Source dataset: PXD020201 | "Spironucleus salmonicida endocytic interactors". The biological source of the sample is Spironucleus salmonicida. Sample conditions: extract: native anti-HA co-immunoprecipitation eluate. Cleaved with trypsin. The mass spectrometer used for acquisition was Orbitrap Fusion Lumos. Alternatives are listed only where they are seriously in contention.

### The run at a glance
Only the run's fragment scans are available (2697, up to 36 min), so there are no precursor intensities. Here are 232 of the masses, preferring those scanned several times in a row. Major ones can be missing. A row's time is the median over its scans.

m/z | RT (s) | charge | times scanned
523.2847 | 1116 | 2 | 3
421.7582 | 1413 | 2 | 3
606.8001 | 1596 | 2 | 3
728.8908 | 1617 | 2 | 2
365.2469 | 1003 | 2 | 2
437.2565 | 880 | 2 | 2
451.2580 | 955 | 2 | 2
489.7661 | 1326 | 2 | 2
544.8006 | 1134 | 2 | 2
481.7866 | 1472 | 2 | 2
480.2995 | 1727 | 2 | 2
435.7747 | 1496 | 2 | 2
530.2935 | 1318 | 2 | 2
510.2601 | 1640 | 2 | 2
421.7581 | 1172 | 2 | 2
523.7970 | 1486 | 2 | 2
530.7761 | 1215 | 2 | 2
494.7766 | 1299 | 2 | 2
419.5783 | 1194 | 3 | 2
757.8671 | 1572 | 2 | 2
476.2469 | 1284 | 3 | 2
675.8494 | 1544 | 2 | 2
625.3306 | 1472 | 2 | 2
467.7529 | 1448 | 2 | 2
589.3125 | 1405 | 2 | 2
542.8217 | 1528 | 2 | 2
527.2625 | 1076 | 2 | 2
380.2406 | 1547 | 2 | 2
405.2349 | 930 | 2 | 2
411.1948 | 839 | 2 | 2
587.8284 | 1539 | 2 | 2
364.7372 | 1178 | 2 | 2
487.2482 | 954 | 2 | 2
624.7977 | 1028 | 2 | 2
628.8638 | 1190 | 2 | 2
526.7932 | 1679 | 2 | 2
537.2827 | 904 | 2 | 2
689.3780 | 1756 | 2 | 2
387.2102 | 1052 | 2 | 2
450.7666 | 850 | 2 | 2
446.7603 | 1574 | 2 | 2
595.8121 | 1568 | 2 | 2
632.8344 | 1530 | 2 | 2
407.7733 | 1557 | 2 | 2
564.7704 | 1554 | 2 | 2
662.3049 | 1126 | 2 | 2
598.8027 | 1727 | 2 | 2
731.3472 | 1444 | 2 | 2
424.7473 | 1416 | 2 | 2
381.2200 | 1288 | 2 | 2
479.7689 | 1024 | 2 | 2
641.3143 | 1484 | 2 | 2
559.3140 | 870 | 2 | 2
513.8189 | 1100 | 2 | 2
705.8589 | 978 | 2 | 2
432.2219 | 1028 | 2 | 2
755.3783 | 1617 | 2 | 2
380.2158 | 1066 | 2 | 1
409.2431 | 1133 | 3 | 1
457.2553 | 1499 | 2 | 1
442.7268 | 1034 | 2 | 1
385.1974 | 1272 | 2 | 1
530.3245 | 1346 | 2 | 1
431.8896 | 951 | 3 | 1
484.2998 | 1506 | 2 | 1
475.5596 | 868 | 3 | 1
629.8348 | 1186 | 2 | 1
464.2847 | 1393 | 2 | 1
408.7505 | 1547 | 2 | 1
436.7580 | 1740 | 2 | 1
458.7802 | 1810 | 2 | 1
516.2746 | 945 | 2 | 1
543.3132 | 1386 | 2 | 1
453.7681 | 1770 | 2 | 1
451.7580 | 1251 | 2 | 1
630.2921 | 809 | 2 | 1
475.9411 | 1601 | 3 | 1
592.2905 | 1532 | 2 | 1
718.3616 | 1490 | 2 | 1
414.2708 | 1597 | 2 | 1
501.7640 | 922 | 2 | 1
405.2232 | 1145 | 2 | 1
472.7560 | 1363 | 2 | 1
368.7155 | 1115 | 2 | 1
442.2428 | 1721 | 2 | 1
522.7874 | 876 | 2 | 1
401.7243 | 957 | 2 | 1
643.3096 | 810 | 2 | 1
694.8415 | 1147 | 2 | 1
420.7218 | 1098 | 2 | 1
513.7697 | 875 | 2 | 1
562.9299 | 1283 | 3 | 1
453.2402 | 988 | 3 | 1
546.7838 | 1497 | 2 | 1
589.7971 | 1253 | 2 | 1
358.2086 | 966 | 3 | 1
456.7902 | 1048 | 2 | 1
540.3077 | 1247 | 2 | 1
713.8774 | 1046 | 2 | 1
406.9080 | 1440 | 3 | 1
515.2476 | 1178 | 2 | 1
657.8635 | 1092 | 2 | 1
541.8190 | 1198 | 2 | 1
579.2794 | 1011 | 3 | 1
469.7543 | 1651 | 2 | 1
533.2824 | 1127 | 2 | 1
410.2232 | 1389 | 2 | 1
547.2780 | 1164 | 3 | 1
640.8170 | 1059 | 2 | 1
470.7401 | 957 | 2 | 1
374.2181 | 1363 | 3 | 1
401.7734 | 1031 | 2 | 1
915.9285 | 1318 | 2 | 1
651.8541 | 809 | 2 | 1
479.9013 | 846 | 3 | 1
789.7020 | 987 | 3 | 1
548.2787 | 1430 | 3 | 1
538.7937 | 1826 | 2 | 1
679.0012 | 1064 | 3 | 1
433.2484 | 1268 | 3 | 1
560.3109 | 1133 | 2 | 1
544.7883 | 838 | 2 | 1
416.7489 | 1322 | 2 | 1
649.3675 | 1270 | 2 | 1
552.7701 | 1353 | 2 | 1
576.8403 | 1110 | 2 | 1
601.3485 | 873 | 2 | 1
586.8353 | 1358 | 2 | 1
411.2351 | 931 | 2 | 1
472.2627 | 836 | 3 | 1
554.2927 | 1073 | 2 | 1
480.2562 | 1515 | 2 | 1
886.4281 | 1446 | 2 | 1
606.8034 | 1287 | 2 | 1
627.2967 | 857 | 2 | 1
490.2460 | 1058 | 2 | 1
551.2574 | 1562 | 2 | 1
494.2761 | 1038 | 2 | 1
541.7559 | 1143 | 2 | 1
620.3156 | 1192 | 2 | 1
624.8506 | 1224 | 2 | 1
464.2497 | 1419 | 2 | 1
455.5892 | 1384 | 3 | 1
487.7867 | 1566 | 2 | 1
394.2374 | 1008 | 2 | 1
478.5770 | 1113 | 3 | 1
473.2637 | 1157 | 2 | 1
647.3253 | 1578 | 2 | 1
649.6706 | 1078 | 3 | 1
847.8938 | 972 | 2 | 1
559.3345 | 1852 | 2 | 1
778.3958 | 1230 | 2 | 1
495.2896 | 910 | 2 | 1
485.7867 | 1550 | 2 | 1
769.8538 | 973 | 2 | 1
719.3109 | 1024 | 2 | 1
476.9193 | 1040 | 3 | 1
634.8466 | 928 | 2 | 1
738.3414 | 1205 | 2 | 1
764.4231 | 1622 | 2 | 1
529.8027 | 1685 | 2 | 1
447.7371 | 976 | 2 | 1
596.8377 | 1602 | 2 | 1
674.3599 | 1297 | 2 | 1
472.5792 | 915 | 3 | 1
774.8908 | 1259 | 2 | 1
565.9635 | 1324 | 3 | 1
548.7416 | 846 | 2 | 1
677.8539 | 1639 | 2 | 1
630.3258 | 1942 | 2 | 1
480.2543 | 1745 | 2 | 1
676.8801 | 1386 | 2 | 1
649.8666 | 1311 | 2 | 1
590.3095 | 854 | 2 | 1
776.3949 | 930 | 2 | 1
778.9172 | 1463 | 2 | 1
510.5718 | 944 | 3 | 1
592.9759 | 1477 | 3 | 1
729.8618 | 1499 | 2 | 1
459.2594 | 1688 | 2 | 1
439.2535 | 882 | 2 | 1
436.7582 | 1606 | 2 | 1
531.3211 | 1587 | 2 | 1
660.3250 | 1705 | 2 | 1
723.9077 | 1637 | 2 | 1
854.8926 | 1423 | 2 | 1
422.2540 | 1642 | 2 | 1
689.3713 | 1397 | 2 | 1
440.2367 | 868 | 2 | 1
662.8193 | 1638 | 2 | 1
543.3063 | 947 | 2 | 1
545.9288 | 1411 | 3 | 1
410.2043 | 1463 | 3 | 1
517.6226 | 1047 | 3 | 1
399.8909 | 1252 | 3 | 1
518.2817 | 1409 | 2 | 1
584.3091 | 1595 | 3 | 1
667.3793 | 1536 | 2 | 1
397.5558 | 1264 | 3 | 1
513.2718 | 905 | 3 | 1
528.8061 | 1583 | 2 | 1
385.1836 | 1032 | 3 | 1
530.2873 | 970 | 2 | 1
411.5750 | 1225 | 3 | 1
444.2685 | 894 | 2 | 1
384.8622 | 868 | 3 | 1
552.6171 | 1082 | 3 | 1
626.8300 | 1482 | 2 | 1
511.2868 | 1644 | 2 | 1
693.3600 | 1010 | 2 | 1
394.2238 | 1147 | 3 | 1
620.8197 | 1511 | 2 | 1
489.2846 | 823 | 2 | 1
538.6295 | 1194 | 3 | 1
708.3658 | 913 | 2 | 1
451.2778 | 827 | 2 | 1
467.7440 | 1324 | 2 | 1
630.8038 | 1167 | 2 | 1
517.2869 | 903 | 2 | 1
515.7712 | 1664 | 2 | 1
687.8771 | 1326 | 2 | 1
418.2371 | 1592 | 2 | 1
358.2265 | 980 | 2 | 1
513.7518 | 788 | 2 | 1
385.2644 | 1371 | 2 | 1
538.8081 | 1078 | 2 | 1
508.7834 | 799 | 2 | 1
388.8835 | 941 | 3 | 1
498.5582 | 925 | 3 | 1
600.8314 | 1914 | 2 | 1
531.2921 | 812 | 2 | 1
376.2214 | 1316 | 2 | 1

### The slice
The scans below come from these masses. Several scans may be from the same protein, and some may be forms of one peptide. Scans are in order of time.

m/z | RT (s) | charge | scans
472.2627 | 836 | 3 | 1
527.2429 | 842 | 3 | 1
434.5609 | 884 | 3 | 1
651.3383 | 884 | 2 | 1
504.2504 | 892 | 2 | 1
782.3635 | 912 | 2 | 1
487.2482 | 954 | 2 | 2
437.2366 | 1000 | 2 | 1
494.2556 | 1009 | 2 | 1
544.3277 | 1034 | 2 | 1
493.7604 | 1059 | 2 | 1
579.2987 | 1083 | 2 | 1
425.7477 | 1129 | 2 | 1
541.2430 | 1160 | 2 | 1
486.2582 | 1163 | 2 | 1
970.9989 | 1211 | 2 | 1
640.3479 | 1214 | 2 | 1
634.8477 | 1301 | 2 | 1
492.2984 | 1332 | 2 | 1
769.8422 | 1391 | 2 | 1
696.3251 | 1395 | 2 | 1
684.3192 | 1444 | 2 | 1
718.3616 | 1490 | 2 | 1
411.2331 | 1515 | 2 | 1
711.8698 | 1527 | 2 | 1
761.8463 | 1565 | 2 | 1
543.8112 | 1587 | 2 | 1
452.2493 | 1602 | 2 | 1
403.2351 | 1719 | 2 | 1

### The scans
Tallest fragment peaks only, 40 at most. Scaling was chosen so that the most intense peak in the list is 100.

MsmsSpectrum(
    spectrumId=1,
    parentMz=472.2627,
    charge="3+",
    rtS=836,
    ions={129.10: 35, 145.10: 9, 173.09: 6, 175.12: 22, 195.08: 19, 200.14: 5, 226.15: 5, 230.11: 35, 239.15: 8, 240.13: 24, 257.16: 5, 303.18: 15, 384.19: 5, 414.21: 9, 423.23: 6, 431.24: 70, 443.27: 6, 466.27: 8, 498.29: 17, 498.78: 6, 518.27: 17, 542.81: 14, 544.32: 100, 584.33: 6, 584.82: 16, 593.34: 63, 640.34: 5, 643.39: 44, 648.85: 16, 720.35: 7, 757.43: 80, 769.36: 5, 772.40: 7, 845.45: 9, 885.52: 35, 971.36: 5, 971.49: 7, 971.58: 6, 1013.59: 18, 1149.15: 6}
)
Fragment matches:
175.12,y1 +R
303.18,y2 +Q
431.24,y3 +Q
544.32,y4 +I
643.39,y5 +V
757.43,y6 +N
885.52,y7 +K
443.27,y7^2+
1013.59,y8 +Q
542.81,y9^2+ +A
593.34,y10^2+ +T
230.11,b2 +TQ
772.40,b7
414.21,y3-NH3
498.78,y8-NH3^2+
584.33,y10-H2O^2+
584.82,y10-NH3^2+
648.85,y11-NH3^2+
384.19,b4-H2O
640.34,b6-H2O
145.10,TA-CO internal
173.09,TA internal
257.16,QK internal
Plausible peptides: {"TQTAQKNVIQQR": "near certain, 99%"}
Protein: Chromosome segregation protein SMC (SS50377_10479, V6LYE3)

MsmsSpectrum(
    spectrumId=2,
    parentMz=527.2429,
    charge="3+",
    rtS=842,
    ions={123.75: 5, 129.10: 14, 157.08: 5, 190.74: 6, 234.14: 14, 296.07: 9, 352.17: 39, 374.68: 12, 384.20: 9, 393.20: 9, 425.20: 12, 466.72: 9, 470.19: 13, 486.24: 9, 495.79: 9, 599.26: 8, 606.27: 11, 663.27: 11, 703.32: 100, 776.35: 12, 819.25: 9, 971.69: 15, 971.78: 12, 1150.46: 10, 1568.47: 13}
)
Fragment matches:
234.14,y2 +SK
606.27,y5 +EQD
703.32,y6 +P
352.17,y6^2+
663.27,b5
776.35,b6 +I
129.10,y1-H2O
599.26,b5-CH4SO
470.19,PEQD internal
Plausible peptides: {"M[Oxidation]EEKEITPEQDSK": "very likely, 90%"}
Protein: Elongation factor 2 (SS50377_15477, V6LIQ4)

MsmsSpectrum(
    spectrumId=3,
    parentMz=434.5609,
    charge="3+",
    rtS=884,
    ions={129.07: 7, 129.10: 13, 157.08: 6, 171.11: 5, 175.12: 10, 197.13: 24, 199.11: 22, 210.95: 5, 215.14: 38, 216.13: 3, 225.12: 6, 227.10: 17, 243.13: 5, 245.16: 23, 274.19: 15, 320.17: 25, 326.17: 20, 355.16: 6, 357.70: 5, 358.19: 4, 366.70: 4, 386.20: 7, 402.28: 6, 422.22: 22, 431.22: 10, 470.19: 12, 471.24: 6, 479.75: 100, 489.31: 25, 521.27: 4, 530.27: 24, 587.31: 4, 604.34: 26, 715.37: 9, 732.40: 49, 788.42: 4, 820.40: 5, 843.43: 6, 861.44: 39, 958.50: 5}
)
Fragment matches:
175.12,y1 +R
274.19,y2 +V
402.28,y3 +K
489.31,y4 +S
245.16,y4^2+
604.34,y5 +D
732.40,y6 +Q
366.70,y6^2+
861.44,y7 +E
431.22,y7^2+
958.50,y8 +P
479.75,y8^2+
320.17,y8^3+
530.27,y9^2+ +T
243.13,b2 +EI
587.31,y5-NH3
715.37,y6-NH3
357.70,y6-H2O^2+
358.19,y6-NH3^2+
843.43,y7-H2O
422.22,y7-H2O^2+
471.24,y8-NH3^2+
521.27,y9-H2O^2+
225.12,b2-H2O
326.17,b3-H2O
215.14,a2
171.11,TP-CO internal
199.11,TP internal
216.13,SK internal
227.10,PE internal
355.16,PEQ internal
470.19,PEQD internal
Plausible peptides: {"EITPEQDSKVR": "near certain, 99%"}
Protein: Elongation factor 2 (SS50377_15477, V6LIQ4)

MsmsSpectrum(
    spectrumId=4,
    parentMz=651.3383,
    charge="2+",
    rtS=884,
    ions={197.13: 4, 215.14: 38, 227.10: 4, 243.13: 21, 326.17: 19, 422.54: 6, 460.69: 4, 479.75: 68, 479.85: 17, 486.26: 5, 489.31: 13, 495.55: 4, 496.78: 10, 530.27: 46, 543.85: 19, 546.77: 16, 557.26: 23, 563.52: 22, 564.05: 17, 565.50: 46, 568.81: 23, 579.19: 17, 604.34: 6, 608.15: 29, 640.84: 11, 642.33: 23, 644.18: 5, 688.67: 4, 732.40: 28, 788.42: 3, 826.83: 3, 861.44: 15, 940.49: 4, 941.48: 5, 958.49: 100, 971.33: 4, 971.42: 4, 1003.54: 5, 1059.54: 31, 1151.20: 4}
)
Same neutral mass as scan 3, at another charge and at about the same time. Recurring here: scan 3's b2, y4, y5, y6, y7, y8, y8^2+ and y9^2+.
Fragment matches:
489.31,y4
604.34,y5 +D
732.40,y6 +Q
861.44,y7 +E
958.49,y8 +P
479.75,y8^2+
1059.54,y9 +T
530.27,y9^2+
243.13,b2 +EI
940.49,y8-H2O
941.48,y8-NH3
326.17,b3-H2O
215.14,a2
642.33,p-H2O^2+
227.10,PE internal
Plausible peptides: {"EITPEQDSKVR": "near certain, 99%"}
Protein: Elongation factor 2 (SS50377_15477, V6LIQ4)

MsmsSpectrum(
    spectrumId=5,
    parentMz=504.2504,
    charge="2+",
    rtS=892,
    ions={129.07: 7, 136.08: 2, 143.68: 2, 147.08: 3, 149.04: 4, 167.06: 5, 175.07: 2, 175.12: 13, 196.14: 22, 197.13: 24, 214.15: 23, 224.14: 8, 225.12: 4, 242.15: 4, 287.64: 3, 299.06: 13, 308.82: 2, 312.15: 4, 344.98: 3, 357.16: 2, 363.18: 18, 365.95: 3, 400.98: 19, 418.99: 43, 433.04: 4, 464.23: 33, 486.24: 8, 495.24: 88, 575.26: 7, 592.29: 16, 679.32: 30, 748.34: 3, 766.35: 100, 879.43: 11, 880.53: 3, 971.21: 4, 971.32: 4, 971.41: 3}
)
Fragment matches:
175.12,y1 +R
363.18,y3 +GM
464.23,y4 +T
592.29,y5 +Q
679.32,y6 +S
766.35,y7 +S
879.43,y8 +L
242.15,b2 +QL
575.26,y5-NH3
287.64,y5-H2O^2+
748.34,y7-H2O
224.14,b2-H2O
225.12,b2-NH3
312.15,b3-NH3
214.15,a2
495.24,p-H2O^2+
147.08,SS-CO internal
175.07,SS internal
Plausible peptides: {"QLSSQTGMR": "near certain, 99%"}
Protein: Chromosome segregation protein SMC (SS50377_10479, V6LYE3)

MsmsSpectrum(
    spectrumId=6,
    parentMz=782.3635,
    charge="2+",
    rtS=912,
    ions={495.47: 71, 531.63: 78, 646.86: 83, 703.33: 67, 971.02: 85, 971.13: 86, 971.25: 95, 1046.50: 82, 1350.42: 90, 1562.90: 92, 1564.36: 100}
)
Fragment matches:
703.33,y6
1046.50,y9 +EIT
Plausible peptides: {"MEEKEITPEQDSK": "toss-up, 60%"}
Protein: Elongation factor 2 (SS50377_15477, V6LIQ4), if the peptide is right

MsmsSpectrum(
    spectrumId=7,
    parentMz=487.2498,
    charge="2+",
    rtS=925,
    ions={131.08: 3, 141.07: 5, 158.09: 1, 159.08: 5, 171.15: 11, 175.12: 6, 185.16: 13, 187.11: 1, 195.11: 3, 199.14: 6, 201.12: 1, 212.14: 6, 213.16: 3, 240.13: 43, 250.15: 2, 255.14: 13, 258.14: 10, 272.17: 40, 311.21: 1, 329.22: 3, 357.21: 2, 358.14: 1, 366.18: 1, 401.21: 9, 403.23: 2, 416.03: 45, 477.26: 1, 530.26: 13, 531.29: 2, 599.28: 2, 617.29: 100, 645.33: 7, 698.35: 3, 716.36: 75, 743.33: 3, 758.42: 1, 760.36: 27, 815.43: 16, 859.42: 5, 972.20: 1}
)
Fragment matches:
175.12,y1 +R
272.17,y2 +P
401.21,y3 +E
530.26,y4 +E
617.29,y5 +S
716.36,y6 +V
815.43,y7 +V
159.08,b2 +GT
258.14,b3 +V
357.21,b4 +V
158.09,y1-NH3
255.14,y2-NH3
599.28,y5-H2O
698.35,y6-H2O
141.07,b2-H2O
240.13,b3-H2O
131.08,a2
329.22,a4
171.15,VV-CO internal
187.11,VS internal
199.14,VV internal
201.12,TV internal
Plausible peptides: {"GTVVSEEPR": "near certain, 99%"}
Protein: Elongation factor 2 (SS50377_15477, V6LIQ4)
Another precursor seems to contribute: LVDNQVER/2 at m/z 486.76, with b2 213.16, y3 403.23, y4 531.29, y5 645.33, y6 760.36, y7 859.42

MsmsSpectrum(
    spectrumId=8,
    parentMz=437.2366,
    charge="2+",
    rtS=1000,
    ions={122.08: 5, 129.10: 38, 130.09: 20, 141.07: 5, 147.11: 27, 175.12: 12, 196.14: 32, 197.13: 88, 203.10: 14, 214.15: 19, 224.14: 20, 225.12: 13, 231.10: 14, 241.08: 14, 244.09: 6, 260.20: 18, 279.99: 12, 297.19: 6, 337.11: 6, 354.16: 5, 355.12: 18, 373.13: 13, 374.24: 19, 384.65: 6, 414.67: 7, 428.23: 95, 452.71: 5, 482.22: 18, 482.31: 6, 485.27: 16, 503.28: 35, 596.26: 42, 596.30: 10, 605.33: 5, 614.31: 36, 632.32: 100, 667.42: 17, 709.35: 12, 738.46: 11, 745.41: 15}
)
Fragment matches:
147.11,y1 +K
260.20,y2 +L
374.24,y3 +N
503.28,y4 +E
632.32,y5 +E
745.41,y6 +L
129.10,y1-H2O
130.09,y1-NH3
485.27,y4-H2O
614.31,y5-H2O
224.14,b2-H2O
225.12,b2-NH3
354.16,b3-NH3
482.22,b4-H2O
596.26,b5-H2O
709.35,b6-H2O
214.15,a2
428.23,p-H2O^2+
244.09,EN internal
355.12,EEN-H2O internal
373.13,EEN internal
Plausible peptides: {"QLEENLK": "near certain, 99%"}
Protein: Chromosome segregation protein SMC (SS50377_10479, V6LYE3)

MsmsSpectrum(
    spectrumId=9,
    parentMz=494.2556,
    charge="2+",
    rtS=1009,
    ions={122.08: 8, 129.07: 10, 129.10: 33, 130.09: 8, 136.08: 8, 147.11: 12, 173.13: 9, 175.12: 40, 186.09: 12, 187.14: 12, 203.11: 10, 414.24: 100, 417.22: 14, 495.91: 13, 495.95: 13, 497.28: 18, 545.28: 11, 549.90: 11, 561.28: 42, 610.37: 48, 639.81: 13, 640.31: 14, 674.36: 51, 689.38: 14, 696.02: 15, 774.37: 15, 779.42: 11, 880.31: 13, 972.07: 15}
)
Fragment matches:
175.12,y1 +R
414.24,y4 +PAA
561.28,y5 +M[Oxidation]
674.36,y6 +L
129.07,b2 +GA
186.09,b3 +G
497.28,y5-CH4SO
610.37,y6-CH4SO
Plausible peptides: {"GAGQLM[Oxidation]PAAR": "near certain, 99%"}
Protein: Elongation factor 2 (SS50377_15477, V6LIQ4)

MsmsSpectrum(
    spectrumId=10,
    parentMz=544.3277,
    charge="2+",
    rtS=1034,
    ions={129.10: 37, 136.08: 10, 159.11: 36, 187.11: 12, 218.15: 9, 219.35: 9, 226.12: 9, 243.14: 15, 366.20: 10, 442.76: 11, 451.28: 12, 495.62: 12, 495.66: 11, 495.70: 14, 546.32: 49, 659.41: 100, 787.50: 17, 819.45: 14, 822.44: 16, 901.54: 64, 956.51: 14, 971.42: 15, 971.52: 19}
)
Fragment matches:
218.15,y2 +AK
546.32,y5 +SLQ
659.41,y6 +I
787.50,y7 +K
901.54,y8 +N
451.28,y8^2+
187.11,b2 +SV
129.10,y1-H2O
442.76,y8-NH3^2+
159.11,a2
243.14,NK internal
Plausible peptides: {"SVNKISLQAK": "near certain, 99%"}
Protein: E3 ubiquitin-protein ligase (SS50377_14791, V6LLX8)

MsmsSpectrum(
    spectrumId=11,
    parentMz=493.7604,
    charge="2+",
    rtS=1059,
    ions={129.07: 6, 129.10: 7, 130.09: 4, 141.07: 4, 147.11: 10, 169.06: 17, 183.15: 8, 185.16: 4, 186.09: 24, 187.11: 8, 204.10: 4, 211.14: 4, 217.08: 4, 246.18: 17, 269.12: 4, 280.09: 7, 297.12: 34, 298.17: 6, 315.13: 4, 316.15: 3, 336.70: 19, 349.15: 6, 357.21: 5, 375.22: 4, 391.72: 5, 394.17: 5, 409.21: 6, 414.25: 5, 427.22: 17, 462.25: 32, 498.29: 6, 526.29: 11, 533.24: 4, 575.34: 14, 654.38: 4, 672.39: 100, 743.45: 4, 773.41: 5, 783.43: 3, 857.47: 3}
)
Fragment matches:
147.11,y1 +K
246.18,y2 +V
375.22,y3 +E
462.25,y4 +S
575.34,y5 +L
672.39,y6 +P
336.70,y6^2+
857.47,y8 +GQ
315.13,b3 +EGQ
129.10,y1-H2O
130.09,y1-NH3
357.21,y3-H2O
654.38,y6-H2O
783.43,y7-NH3
391.72,y7-H2O^2+
169.06,b2-H2O
297.12,b3-H2O
394.17,b4-H2O
183.15,PL-CO internal
186.09,GQ internal
211.14,PL internal
217.08,SE internal
298.17,PLS internal
316.15,SEV internal
427.22,PLSE internal
526.29,PLSEV internal
Plausible peptides: {"EGQPLSEVK": "near certain, 99%"}
Protein: Elongation factor 2 (SS50377_15477, V6LIQ4)

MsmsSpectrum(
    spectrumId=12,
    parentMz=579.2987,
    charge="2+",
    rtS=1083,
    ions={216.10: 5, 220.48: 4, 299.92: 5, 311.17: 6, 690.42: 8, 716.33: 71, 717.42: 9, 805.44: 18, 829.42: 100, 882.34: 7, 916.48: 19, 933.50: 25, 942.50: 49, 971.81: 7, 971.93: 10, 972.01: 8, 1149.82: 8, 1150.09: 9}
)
Fragment matches:
716.33,y6
829.42,y7 +L
942.50,y8 +I
216.10,b2 +NT
311.17,b3-H2O
Plausible peptides: {"NTILSNENPR": "very likely, 90%"}
Protein: Chromosome segregation protein SMC (SS50377_10479, V6LYE3)

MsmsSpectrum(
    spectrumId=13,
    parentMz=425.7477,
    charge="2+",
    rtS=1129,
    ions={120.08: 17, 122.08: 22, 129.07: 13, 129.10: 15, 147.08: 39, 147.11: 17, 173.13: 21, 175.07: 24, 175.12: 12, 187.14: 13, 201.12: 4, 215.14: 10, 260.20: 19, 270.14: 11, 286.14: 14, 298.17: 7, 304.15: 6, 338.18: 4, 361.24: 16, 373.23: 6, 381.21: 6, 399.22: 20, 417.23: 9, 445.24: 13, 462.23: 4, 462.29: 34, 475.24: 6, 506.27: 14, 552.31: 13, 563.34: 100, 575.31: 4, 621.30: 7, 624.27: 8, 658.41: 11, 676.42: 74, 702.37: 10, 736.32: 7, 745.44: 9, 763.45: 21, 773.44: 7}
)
Fragment matches:
147.11,y1 +K
260.20,y2 +L
361.24,y3 +T
462.29,y4 +T
563.34,y5 +T
676.42,y6 +L
763.45,y7 +S
175.07,b2 +SS
129.10,y1-H2O
658.41,y6-H2O
745.44,y7-H2O
373.23,y7-H2O^2+
270.14,b3-H2O
147.08,a2
417.23,p-NH3^2+
173.13,SL-CO internal
187.14,LT-CO internal
201.12,SL internal
215.14,LT internal
286.14,TTT-H2O internal
304.15,TTT internal
Plausible peptides: {"SSLTTTLK": "near certain, 99%"}
Protein: Chromosome segregation protein SMC (SS50377_10479, V6LYE3)

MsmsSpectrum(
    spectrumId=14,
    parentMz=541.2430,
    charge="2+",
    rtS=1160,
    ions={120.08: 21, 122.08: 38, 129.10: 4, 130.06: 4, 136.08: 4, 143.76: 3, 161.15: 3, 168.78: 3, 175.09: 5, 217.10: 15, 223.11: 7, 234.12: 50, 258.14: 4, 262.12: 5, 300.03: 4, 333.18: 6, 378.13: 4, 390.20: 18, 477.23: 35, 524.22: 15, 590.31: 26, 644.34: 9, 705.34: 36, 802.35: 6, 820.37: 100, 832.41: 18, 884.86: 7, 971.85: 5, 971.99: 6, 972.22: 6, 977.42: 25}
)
Fragment matches:
333.18,y3 +GEK
390.20,y4 +G
477.23,y5 +S
590.31,y6 +L
705.34,y7 +D
820.37,y8 +D
262.12,b2 +NF
129.10,y1-H2O
258.14,y2-H2O
802.35,y8-H2O
234.12,a2
378.13,FDD internal
120.08,imm(F)
Plausible peptides: {"NFDDLSGGEK": "near certain, 99%"}
Protein: Chromosome segregation protein SMC (SS50377_10479, V6LYE3)

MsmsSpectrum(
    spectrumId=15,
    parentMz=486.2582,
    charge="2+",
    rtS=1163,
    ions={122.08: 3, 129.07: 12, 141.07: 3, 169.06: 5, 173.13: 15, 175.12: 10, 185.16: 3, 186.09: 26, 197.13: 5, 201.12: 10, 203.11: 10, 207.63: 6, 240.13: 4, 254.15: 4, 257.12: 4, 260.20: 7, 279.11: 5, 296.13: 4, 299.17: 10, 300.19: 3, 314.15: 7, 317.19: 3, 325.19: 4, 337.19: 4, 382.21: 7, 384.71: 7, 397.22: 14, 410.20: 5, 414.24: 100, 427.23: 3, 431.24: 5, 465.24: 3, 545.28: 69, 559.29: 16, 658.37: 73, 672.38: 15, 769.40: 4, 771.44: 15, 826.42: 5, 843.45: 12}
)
Against scan 9, the neutral mass is about 15.99 Da lighter. The peaks in common include that scan's b2, b3, y1 and y4. Moved by the same mass: scan 9's y5 to 545.28, y6 to 658.37.
Fragment matches:
175.12,y1 +R
317.19,y3 +AA
414.24,y4 +P
545.28,y5 +M
658.37,y6 +L
843.45,y8 +GQ
129.07,b2 +GA
186.09,b3 +G
314.15,b4 +Q
427.23,b5 +L
397.22,y4-NH3
769.40,y7-NH3
826.42,y8-NH3
296.13,b4-H2O
410.20,b5-NH3
240.13,PAA internal
257.12,AGQ internal
299.17,GQL internal
Plausible peptides: {"GAGQLMPAAR": "near certain, 99%"}
Protein: Elongation factor 2 (SS50377_15477, V6LIQ4)

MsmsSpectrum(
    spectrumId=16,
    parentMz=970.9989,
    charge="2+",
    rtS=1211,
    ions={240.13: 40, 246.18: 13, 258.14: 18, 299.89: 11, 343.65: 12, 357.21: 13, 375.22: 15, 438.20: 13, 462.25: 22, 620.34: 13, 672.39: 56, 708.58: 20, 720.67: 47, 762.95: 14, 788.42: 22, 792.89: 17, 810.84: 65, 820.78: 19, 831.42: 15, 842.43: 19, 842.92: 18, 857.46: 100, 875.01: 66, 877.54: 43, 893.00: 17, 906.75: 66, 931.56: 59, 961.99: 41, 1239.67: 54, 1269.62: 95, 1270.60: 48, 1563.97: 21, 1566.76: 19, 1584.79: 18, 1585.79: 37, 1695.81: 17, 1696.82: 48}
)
Compared with scan 11, this peptide measures about 954.48 Da heavier. The peaks in common include that scan's y2, y3, y4, y6 and y8. Moved by the same mass: that scan's b3 to 1269.62 (b12 here).
Fragment matches:
246.18,y2 +VK
375.22,y3 +E
462.25,y4 +S
672.39,y6 +PL
857.46,y8 +GQ
1239.67,y11 +PRE
620.34,y11^2+
1584.79,y14 +SEE
792.89,y14^2+
842.43,y15^2+ +V
258.14,b3 +GTV
357.21,b4 +V
1269.62,b12
1566.76,b15 +PLS
1695.81,b16 +E
240.13,b3-H2O
961.99,p-H2O^2+
Plausible peptides: {"GTVVSEEPREGQPLSEVK": "very likely, 90%"}
Protein: Elongation factor 2 (SS50377_15477, V6LIQ4)

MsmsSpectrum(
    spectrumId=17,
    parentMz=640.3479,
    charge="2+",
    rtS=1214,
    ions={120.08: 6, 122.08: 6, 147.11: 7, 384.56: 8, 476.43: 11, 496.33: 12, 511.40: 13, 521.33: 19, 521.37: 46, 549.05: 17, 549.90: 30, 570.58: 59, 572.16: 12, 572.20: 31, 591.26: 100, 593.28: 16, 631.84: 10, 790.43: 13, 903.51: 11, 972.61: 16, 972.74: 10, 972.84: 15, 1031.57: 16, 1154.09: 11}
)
Fragment matches:
147.11,y1 +K
790.43,y7
903.51,y8 +L
1031.57,y9 +Q
631.84,p-NH3^2+
120.08,imm(F)
Plausible peptides: {"FTQLDEGLTKK": "very likely, 90%"}
Protein: Chromosome segregation protein SMC (SS50377_10479, V6LYE3)

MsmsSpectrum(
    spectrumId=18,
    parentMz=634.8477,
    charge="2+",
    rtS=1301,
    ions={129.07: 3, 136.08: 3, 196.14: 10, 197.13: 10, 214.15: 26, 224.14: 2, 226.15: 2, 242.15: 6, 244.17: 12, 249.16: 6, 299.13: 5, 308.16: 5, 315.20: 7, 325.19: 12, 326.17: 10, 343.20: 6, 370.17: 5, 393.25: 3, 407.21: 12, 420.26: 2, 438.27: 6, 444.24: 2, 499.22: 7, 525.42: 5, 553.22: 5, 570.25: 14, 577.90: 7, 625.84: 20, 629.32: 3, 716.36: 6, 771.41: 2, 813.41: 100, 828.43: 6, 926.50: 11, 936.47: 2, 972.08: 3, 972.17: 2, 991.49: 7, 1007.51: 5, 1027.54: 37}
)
Fragment matches:
244.17,y2 +PK
315.20,y3 +A
444.24,y4 +E
629.32,y6 +NA
716.36,y7 +S
813.41,y8 +P
407.21,y8^2+
926.50,y9 +L
1027.54,y10 +T
242.15,b2 +QI
343.20,b3 +T
226.15,y2-H2O
224.14,b2-H2O
325.19,b3-H2O
326.17,b3-NH3
438.27,b4-H2O
936.47,b9-H2O
1007.51,b10-H2O
214.15,a2
625.84,p-H2O^2+
299.13,PSN internal
370.17,PSNA internal
499.22,PSNAE internal
570.25,PSNAEA internal
Plausible peptides: {"QITLPSNAEAPK": "near certain, 99%"}
Protein: Chromosome segregation protein SMC (SS50377_10479, V6LYE3)

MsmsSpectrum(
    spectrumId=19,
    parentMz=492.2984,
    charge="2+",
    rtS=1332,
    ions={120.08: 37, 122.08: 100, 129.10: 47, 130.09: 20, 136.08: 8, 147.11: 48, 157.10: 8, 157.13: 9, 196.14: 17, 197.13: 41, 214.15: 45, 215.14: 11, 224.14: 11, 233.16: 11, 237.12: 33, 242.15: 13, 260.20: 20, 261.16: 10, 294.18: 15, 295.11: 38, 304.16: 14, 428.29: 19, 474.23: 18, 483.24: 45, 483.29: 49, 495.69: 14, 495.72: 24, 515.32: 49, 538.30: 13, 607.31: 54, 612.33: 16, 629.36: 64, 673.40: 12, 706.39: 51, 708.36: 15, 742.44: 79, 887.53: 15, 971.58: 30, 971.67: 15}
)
Fragment matches:
147.11,y1 +K
260.20,y2 +I
428.29,y4 +PA
515.32,y5 +S
629.36,y6 +N
742.44,y7 +I
242.15,b2 +QL
129.10,y1-H2O
130.09,y1-NH3
612.33,y6-NH3
224.14,b2-H2O
538.30,b5-H2O
706.39,b7-H2O
214.15,a2
483.29,p-H2O^2+
Plausible peptides: {"QLINSPAIK": "near certain, 99%"}
Protein: E3 ubiquitin-protein ligase (SS50377_14791, V6LLX8)

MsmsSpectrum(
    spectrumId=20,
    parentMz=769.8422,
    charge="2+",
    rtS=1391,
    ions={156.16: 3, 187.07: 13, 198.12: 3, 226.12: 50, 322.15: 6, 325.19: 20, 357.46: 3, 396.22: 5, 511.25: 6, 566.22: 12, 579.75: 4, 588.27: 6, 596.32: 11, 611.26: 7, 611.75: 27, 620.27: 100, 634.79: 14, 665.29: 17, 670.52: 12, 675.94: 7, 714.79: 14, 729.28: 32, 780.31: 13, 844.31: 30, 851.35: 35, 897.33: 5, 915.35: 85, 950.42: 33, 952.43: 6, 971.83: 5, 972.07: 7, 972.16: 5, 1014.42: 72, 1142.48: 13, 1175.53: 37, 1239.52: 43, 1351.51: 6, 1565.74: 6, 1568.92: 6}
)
Fragment matches:
322.15,y2 +RM[Oxidation]
566.22,y4 +ED
729.28,y5 +Y
844.31,y6 +D
915.35,y7 +A
1014.42,y8 +V
1142.48,y9 +Q
1239.52,y10 +P
620.27,y10^2+
187.07,b2 +EG
665.29,y5-CH4SO
780.31,y6-CH4SO
851.35,y7-CH4SO
897.33,y7-H2O
950.42,y8-CH4SO
1175.53,y10-CH4SO
588.27,y10-CH4SO^2+
611.26,y10-H2O^2+
611.75,y10-NH3^2+
198.12,PQ-CO internal
226.12,PQ internal
325.19,PQV internal
396.22,GIPQ internal
511.25,PQVAD internal
Plausible peptides: {"EGIPQVADYEDRM[Oxidation]": "near certain, 99%"}
Protein: Elongation factor 2 (SS50377_15477, V6LIQ4)

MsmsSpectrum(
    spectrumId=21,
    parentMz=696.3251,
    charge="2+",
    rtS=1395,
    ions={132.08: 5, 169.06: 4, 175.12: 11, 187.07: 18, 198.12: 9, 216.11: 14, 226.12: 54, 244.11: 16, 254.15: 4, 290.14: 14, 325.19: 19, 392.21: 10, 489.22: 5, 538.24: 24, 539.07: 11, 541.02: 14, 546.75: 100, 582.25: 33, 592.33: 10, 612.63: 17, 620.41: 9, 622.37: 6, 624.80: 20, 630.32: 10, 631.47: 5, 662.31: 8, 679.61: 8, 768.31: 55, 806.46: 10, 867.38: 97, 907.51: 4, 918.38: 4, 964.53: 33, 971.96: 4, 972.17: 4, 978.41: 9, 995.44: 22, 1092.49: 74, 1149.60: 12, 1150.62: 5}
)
Against scan 20, the neutral mass is about 147.03 Da lighter. The peaks in common include that scan's b2. Shifted by that mass: that scan's y2 to 175.12 (y1 here), y5 to 582.25 (y4 here), y7 to 768.31 (y6 here), y8 to 867.38 (y7 here), y9 to 995.44 (y8 here).
Fragment matches:
175.12,y1 +R
290.14,y2 +D
582.25,y4 +YE
768.31,y6 +AD
867.38,y7 +V
995.44,y8 +Q
1092.49,y9 +P
546.75,y9^2+
187.07,b2 +EG
978.41,y8-NH3
489.22,y8-H2O^2+
538.24,y9-NH3^2+
169.06,b2-H2O
198.12,PQ-CO internal
226.12,PQ internal
325.19,PQV internal
Plausible peptides: {"EGIPQVADYEDR": "near certain, 99%"}
Protein: Elongation factor 2 (SS50377_15477, V6LIQ4)

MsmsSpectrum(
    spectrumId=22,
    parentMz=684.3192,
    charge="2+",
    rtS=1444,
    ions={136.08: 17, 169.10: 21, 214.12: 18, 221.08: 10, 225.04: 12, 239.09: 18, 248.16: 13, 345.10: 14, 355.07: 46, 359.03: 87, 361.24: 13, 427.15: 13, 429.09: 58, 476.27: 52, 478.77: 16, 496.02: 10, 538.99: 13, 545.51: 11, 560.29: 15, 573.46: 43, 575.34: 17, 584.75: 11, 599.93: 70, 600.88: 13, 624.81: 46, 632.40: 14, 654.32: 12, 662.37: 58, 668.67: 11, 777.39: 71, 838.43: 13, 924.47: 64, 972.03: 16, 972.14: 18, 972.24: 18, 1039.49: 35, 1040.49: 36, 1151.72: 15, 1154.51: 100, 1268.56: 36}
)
Fragment matches:
248.16,y2 +TK
361.24,y3 +L
476.27,y4 +D
575.34,y5 +V
662.37,y6 +S
777.39,y7 +D
924.47,y8 +F
1039.49,y9 +D
1154.51,y10 +D
1268.56,y11 +N
214.12,b2 +VN
427.15,b4-NH3
345.10,NDD internal
1040.49,y9 iso1
Plausible peptides: {"VNDDFDSVDLTK": "near certain, 99%"}
Protein: E3 ubiquitin-protein ligase (SS50377_14791, V6LLX8)

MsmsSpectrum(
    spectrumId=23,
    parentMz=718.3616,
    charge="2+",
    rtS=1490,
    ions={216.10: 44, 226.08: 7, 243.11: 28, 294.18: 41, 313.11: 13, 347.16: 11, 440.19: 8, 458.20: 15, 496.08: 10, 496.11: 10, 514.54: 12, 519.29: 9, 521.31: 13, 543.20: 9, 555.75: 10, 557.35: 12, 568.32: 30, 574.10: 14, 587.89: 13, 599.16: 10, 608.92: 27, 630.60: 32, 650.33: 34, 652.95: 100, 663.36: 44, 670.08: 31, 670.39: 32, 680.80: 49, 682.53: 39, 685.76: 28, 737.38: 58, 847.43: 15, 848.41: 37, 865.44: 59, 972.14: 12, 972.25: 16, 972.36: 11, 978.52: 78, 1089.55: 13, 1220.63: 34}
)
Fragment matches:
294.18,y2 +FK
521.31,y4 +NL
737.38,y6 +TD
865.44,y7 +Q
978.52,y8 +L
1220.63,y10 +NQ
216.10,b2 +TN
458.20,b4 +NQ
847.43,y7-H2O
848.41,y7-NH3
1089.55,y9-NH3
313.11,b3-NH3
440.19,b4-H2O
243.11,NQ internal
Plausible peptides: {"TNNQLQTDNLFK": "near certain, 99%"}
Protein: E3 ubiquitin-protein ligase (SS50377_14791, V6LLX8)

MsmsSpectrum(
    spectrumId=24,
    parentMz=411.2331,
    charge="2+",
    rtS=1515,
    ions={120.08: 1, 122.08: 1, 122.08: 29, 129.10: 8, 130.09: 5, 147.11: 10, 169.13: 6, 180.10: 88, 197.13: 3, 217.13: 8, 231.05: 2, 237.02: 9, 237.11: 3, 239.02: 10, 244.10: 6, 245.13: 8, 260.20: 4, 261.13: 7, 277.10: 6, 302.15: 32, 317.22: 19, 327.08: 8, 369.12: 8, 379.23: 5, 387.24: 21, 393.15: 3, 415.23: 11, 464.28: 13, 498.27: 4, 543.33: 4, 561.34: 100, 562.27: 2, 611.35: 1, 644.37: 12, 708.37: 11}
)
Fragment matches:
147.11,y1 +K
260.20,y2 +L
317.22,y3 +G
464.28,y4 +F
561.34,y5 +P
708.37,y6 +M[Oxidation]
261.13,b2 +IM[Oxidation]
562.27,b5 +PFG
129.10,y1-H2O
130.09,y1-NH3
644.37,y6-CH4SO
197.13,b2-CH4SO
498.27,b5-CH4SO
611.35,b6-CH4SO
379.23,p-CH4SO^2+
302.15,PFG internal
415.23,PFGL internal
120.08,imm(F)
Plausible peptides: {"IM[Oxidation]PFGLK": "near certain, 99%"}
Protein: Uncharacterized protein (SS50377_13722, V6LRE6)

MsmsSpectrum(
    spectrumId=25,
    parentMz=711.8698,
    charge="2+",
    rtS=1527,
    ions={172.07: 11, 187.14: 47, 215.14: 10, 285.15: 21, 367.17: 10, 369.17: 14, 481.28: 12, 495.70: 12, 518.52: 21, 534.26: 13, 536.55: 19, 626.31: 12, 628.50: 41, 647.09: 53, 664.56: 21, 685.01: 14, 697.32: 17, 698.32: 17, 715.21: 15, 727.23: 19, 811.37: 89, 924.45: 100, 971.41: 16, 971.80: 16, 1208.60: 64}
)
Fragment matches:
534.26,y5
697.32,y6 +Y
811.37,y7 +N
924.45,y8 +I
1208.60,y11 +GNL
215.14,b2 +TL
369.17,b4-NH3
481.28,b5-H2O
187.14,a2
172.07,GN internal
285.15,LGN internal
Plausible peptides: {"TLGNLINYSNASR": "very likely, 90%"}
Protein: Formin homology 2 domain-containing protein (SS50377_22290, A0A9P8LUM9)

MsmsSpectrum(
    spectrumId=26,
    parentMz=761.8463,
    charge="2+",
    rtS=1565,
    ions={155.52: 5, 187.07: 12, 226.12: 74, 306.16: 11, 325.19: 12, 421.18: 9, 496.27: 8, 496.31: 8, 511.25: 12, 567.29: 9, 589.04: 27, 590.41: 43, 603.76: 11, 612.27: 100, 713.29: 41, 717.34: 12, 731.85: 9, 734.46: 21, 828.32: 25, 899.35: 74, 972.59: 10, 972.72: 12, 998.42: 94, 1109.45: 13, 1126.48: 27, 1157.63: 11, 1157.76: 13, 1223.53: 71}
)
Relative to scan 20, the neutral mass is about 15.99 Da lighter. Recurring here: that scan's b2. Moved by the same mass: that scan's y2 to 306.16, y5 to 713.29, y6 to 828.32, y7 to 899.35, y8 to 998.42.
Fragment matches:
306.16,y2 +RM
421.18,y3 +D
713.29,y5 +YE
828.32,y6 +D
899.35,y7 +A
998.42,y8 +V
1126.48,y9 +Q
1223.53,y10 +P
612.27,y10^2+
187.07,b2 +EG
1109.45,y9-NH3
603.76,y10-NH3^2+
226.12,PQ internal
325.19,PQV internal
511.25,PQVAD internal
Plausible peptides: {"EGIPQVADYEDRM": "near certain, 99%"}
Protein: Elongation factor 2 (SS50377_15477, V6LIQ4)

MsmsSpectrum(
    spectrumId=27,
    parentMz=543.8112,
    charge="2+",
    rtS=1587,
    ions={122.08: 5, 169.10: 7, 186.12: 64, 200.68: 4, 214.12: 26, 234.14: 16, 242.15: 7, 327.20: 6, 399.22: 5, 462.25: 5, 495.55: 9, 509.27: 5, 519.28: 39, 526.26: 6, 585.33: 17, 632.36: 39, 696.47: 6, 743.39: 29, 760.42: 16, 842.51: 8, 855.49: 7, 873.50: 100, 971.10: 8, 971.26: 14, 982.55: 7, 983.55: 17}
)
Fragment matches:
234.14,y2 +SK
462.25,y4 +LD
519.28,y5 +G
632.36,y6 +I
760.42,y7 +Q
873.50,y8 +L
214.12,b2 +NV
327.20,b3 +L
743.39,y7-NH3
855.49,y8-H2O
186.12,a2
242.15,LQ internal
399.22,IGLD internal
Plausible peptides: {"NVLQIGLDSK": "near certain, 99%"}
Protein: Uncharacterized protein (SS50377_13722, V6LRE6)

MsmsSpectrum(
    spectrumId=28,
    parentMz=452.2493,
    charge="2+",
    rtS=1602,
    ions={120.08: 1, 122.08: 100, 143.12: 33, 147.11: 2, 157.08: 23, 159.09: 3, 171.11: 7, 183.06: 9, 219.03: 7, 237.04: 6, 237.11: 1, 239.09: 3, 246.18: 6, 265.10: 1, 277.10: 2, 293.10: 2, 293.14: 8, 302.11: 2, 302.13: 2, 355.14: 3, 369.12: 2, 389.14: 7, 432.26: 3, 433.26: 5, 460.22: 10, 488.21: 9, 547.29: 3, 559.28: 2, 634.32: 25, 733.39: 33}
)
Fragment matches:
147.11,y1 +K
246.18,y2 +V
432.26,y3 +W
547.29,y4 +D
634.32,y5 +S
733.39,y6 +V
171.11,b2 +GI
143.12,a2
302.13,VSD internal
389.14,SDW internal
488.21,VSDW internal
159.09,imm(W)
Plausible peptides: {"GIVSDWVK": "near certain, 99%"}
Protein: Chromosome segregation protein SMC (SS50377_10479, V6LYE3)

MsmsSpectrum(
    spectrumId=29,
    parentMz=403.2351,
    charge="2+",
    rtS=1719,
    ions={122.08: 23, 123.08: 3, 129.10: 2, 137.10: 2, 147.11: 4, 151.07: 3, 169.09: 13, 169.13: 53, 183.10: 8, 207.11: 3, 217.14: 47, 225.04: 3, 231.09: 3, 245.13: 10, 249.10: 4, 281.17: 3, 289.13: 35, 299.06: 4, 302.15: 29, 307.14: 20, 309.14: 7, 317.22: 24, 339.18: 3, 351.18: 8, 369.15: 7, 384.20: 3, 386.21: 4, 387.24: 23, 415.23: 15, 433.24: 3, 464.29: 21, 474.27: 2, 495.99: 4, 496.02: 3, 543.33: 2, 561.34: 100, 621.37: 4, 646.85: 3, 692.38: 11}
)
Compared with scan 24, this peptide measures about 16.00 Da lighter. Recurring here: scan 24's y1, y3, y4 and y5. Moved by the same mass: that scan's b2 to 245.13, y6 to 692.38.
Fragment matches:
147.11,y1 +K
317.22,y3 +GL
464.29,y4 +F
561.34,y5 +P
281.17,y5^2+
692.38,y6 +M
245.13,b2 +IM
129.10,y1-H2O
217.14,a2
302.15,PFG internal
415.23,PFGL internal
Plausible peptides: {"IMPFGLK": "near certain, 99%"}
Protein: Uncharacterized protein (SS50377_13722, V6LRE6)

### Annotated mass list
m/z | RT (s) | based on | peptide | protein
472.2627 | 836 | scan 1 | TQTAQKNVIQQR | Chromosome segregation protein SMC (V6LYE3)
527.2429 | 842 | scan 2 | M[Oxidation]EEKEITPEQDSK | Elongation factor 2 (V6LIQ4)
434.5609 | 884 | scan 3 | EITPEQDSKVR | Elongation factor 2 (V6LIQ4)
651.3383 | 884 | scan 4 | EITPEQDSKVR | Elongation factor 2 (V6LIQ4)
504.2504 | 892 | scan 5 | QLSSQTGMR | Chromosome segregation protein SMC (V6LYE3)
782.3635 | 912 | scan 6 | MEEKEITPEQDSK (uncertain) | Elongation factor 2 (V6LIQ4), if the peptide is right
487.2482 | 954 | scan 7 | GTVVSEEPR | Elongation factor 2 (V6LIQ4)
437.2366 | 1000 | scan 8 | QLEENLK | Chromosome segregation protein SMC (V6LYE3)
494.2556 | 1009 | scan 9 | GAGQLM[Oxidation]PAAR | Elongation factor 2 (V6LIQ4)
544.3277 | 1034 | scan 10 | SVNKISLQAK | E3 ubiquitin-protein ligase (V6LLX8)
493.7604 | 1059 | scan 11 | EGQPLSEVK | Elongation factor 2 (V6LIQ4)
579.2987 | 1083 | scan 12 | NTILSNENPR | Chromosome segregation protein SMC (V6LYE3)
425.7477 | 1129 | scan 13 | SSLTTTLK | Chromosome segregation protein SMC (V6LYE3)
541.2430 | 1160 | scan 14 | NFDDLSGGEK | Chromosome segregation protein SMC (V6LYE3)
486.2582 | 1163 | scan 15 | GAGQLMPAAR | Elongation factor 2 (V6LIQ4)
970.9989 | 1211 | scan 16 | GTVVSEEPREGQPLSEVK | Elongation factor 2 (V6LIQ4)
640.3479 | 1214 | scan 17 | FTQLDEGLTKK | Chromosome segregation protein SMC (V6LYE3)
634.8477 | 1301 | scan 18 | QITLPSNAEAPK | Chromosome segregation protein SMC (V6LYE3)
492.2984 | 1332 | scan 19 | QLINSPAIK | E3 ubiquitin-protein ligase (V6LLX8)
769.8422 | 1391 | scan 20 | EGIPQVADYEDRM[Oxidation] | Elongation factor 2 (V6LIQ4)
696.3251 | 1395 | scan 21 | EGIPQVADYEDR | Elongation factor 2 (V6LIQ4)
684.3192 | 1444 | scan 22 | VNDDFDSVDLTK | E3 ubiquitin-protein ligase (V6LLX8)
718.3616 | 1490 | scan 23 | TNNQLQTDNLFK | E3 ubiquitin-protein ligase (V6LLX8)
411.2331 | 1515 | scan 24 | IM[Oxidation]PFGLK | Uncharacterized protein (V6LRE6)
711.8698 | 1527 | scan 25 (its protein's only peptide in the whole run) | TLGNLINYSNASR | Formin homology 2 domain-containing protein (A0A9P8LUM9) (rests on one peptide)
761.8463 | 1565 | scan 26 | EGIPQVADYEDRM | Elongation factor 2 (V6LIQ4)
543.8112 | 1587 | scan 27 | NVLQIGLDSK | Uncharacterized protein (V6LRE6)
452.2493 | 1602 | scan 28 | GIVSDWVK | Chromosome segregation protein SMC (V6LYE3)
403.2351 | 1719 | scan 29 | IMPFGLK | Uncharacterized protein (V6LRE6)

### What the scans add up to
- Scans 1, 5, 8, 12, 13, 14, 17, 18 and 28: 9 peptides of Chromosome segregation protein SMC (SS50377_10479, V6LYE3). These scans cover residues 182-188, 234-244, 409-420, 435-442, 525-543, 836-847, 931-938 and 999-1008 of its 1090 residues.
- Scans 2, 3, 4, 7, 9, 11, 15, 16, 20, 21 and 26: 8 peptides of Elongation factor 2 (SS50377_15477, V6LIQ4). These scans cover residues 598-612, 700-709, 751-768 and 829-841 of its 841 residues. Scan 6 may belong here too.
- Scans 10, 19, 22 and 23: 4 peptides of E3 ubiquitin-protein ligase (SS50377_14791, V6LLX8). These scans cover residues 69-77, 551-562, 1017-1026 and 1260-1271 of its 1488 residues.
- Scans 24, 27 and 29: 2 peptides of Uncharacterized protein (SS50377_13722, V6LRE6). These scans cover residues 1285-1301 of its 1757 residues.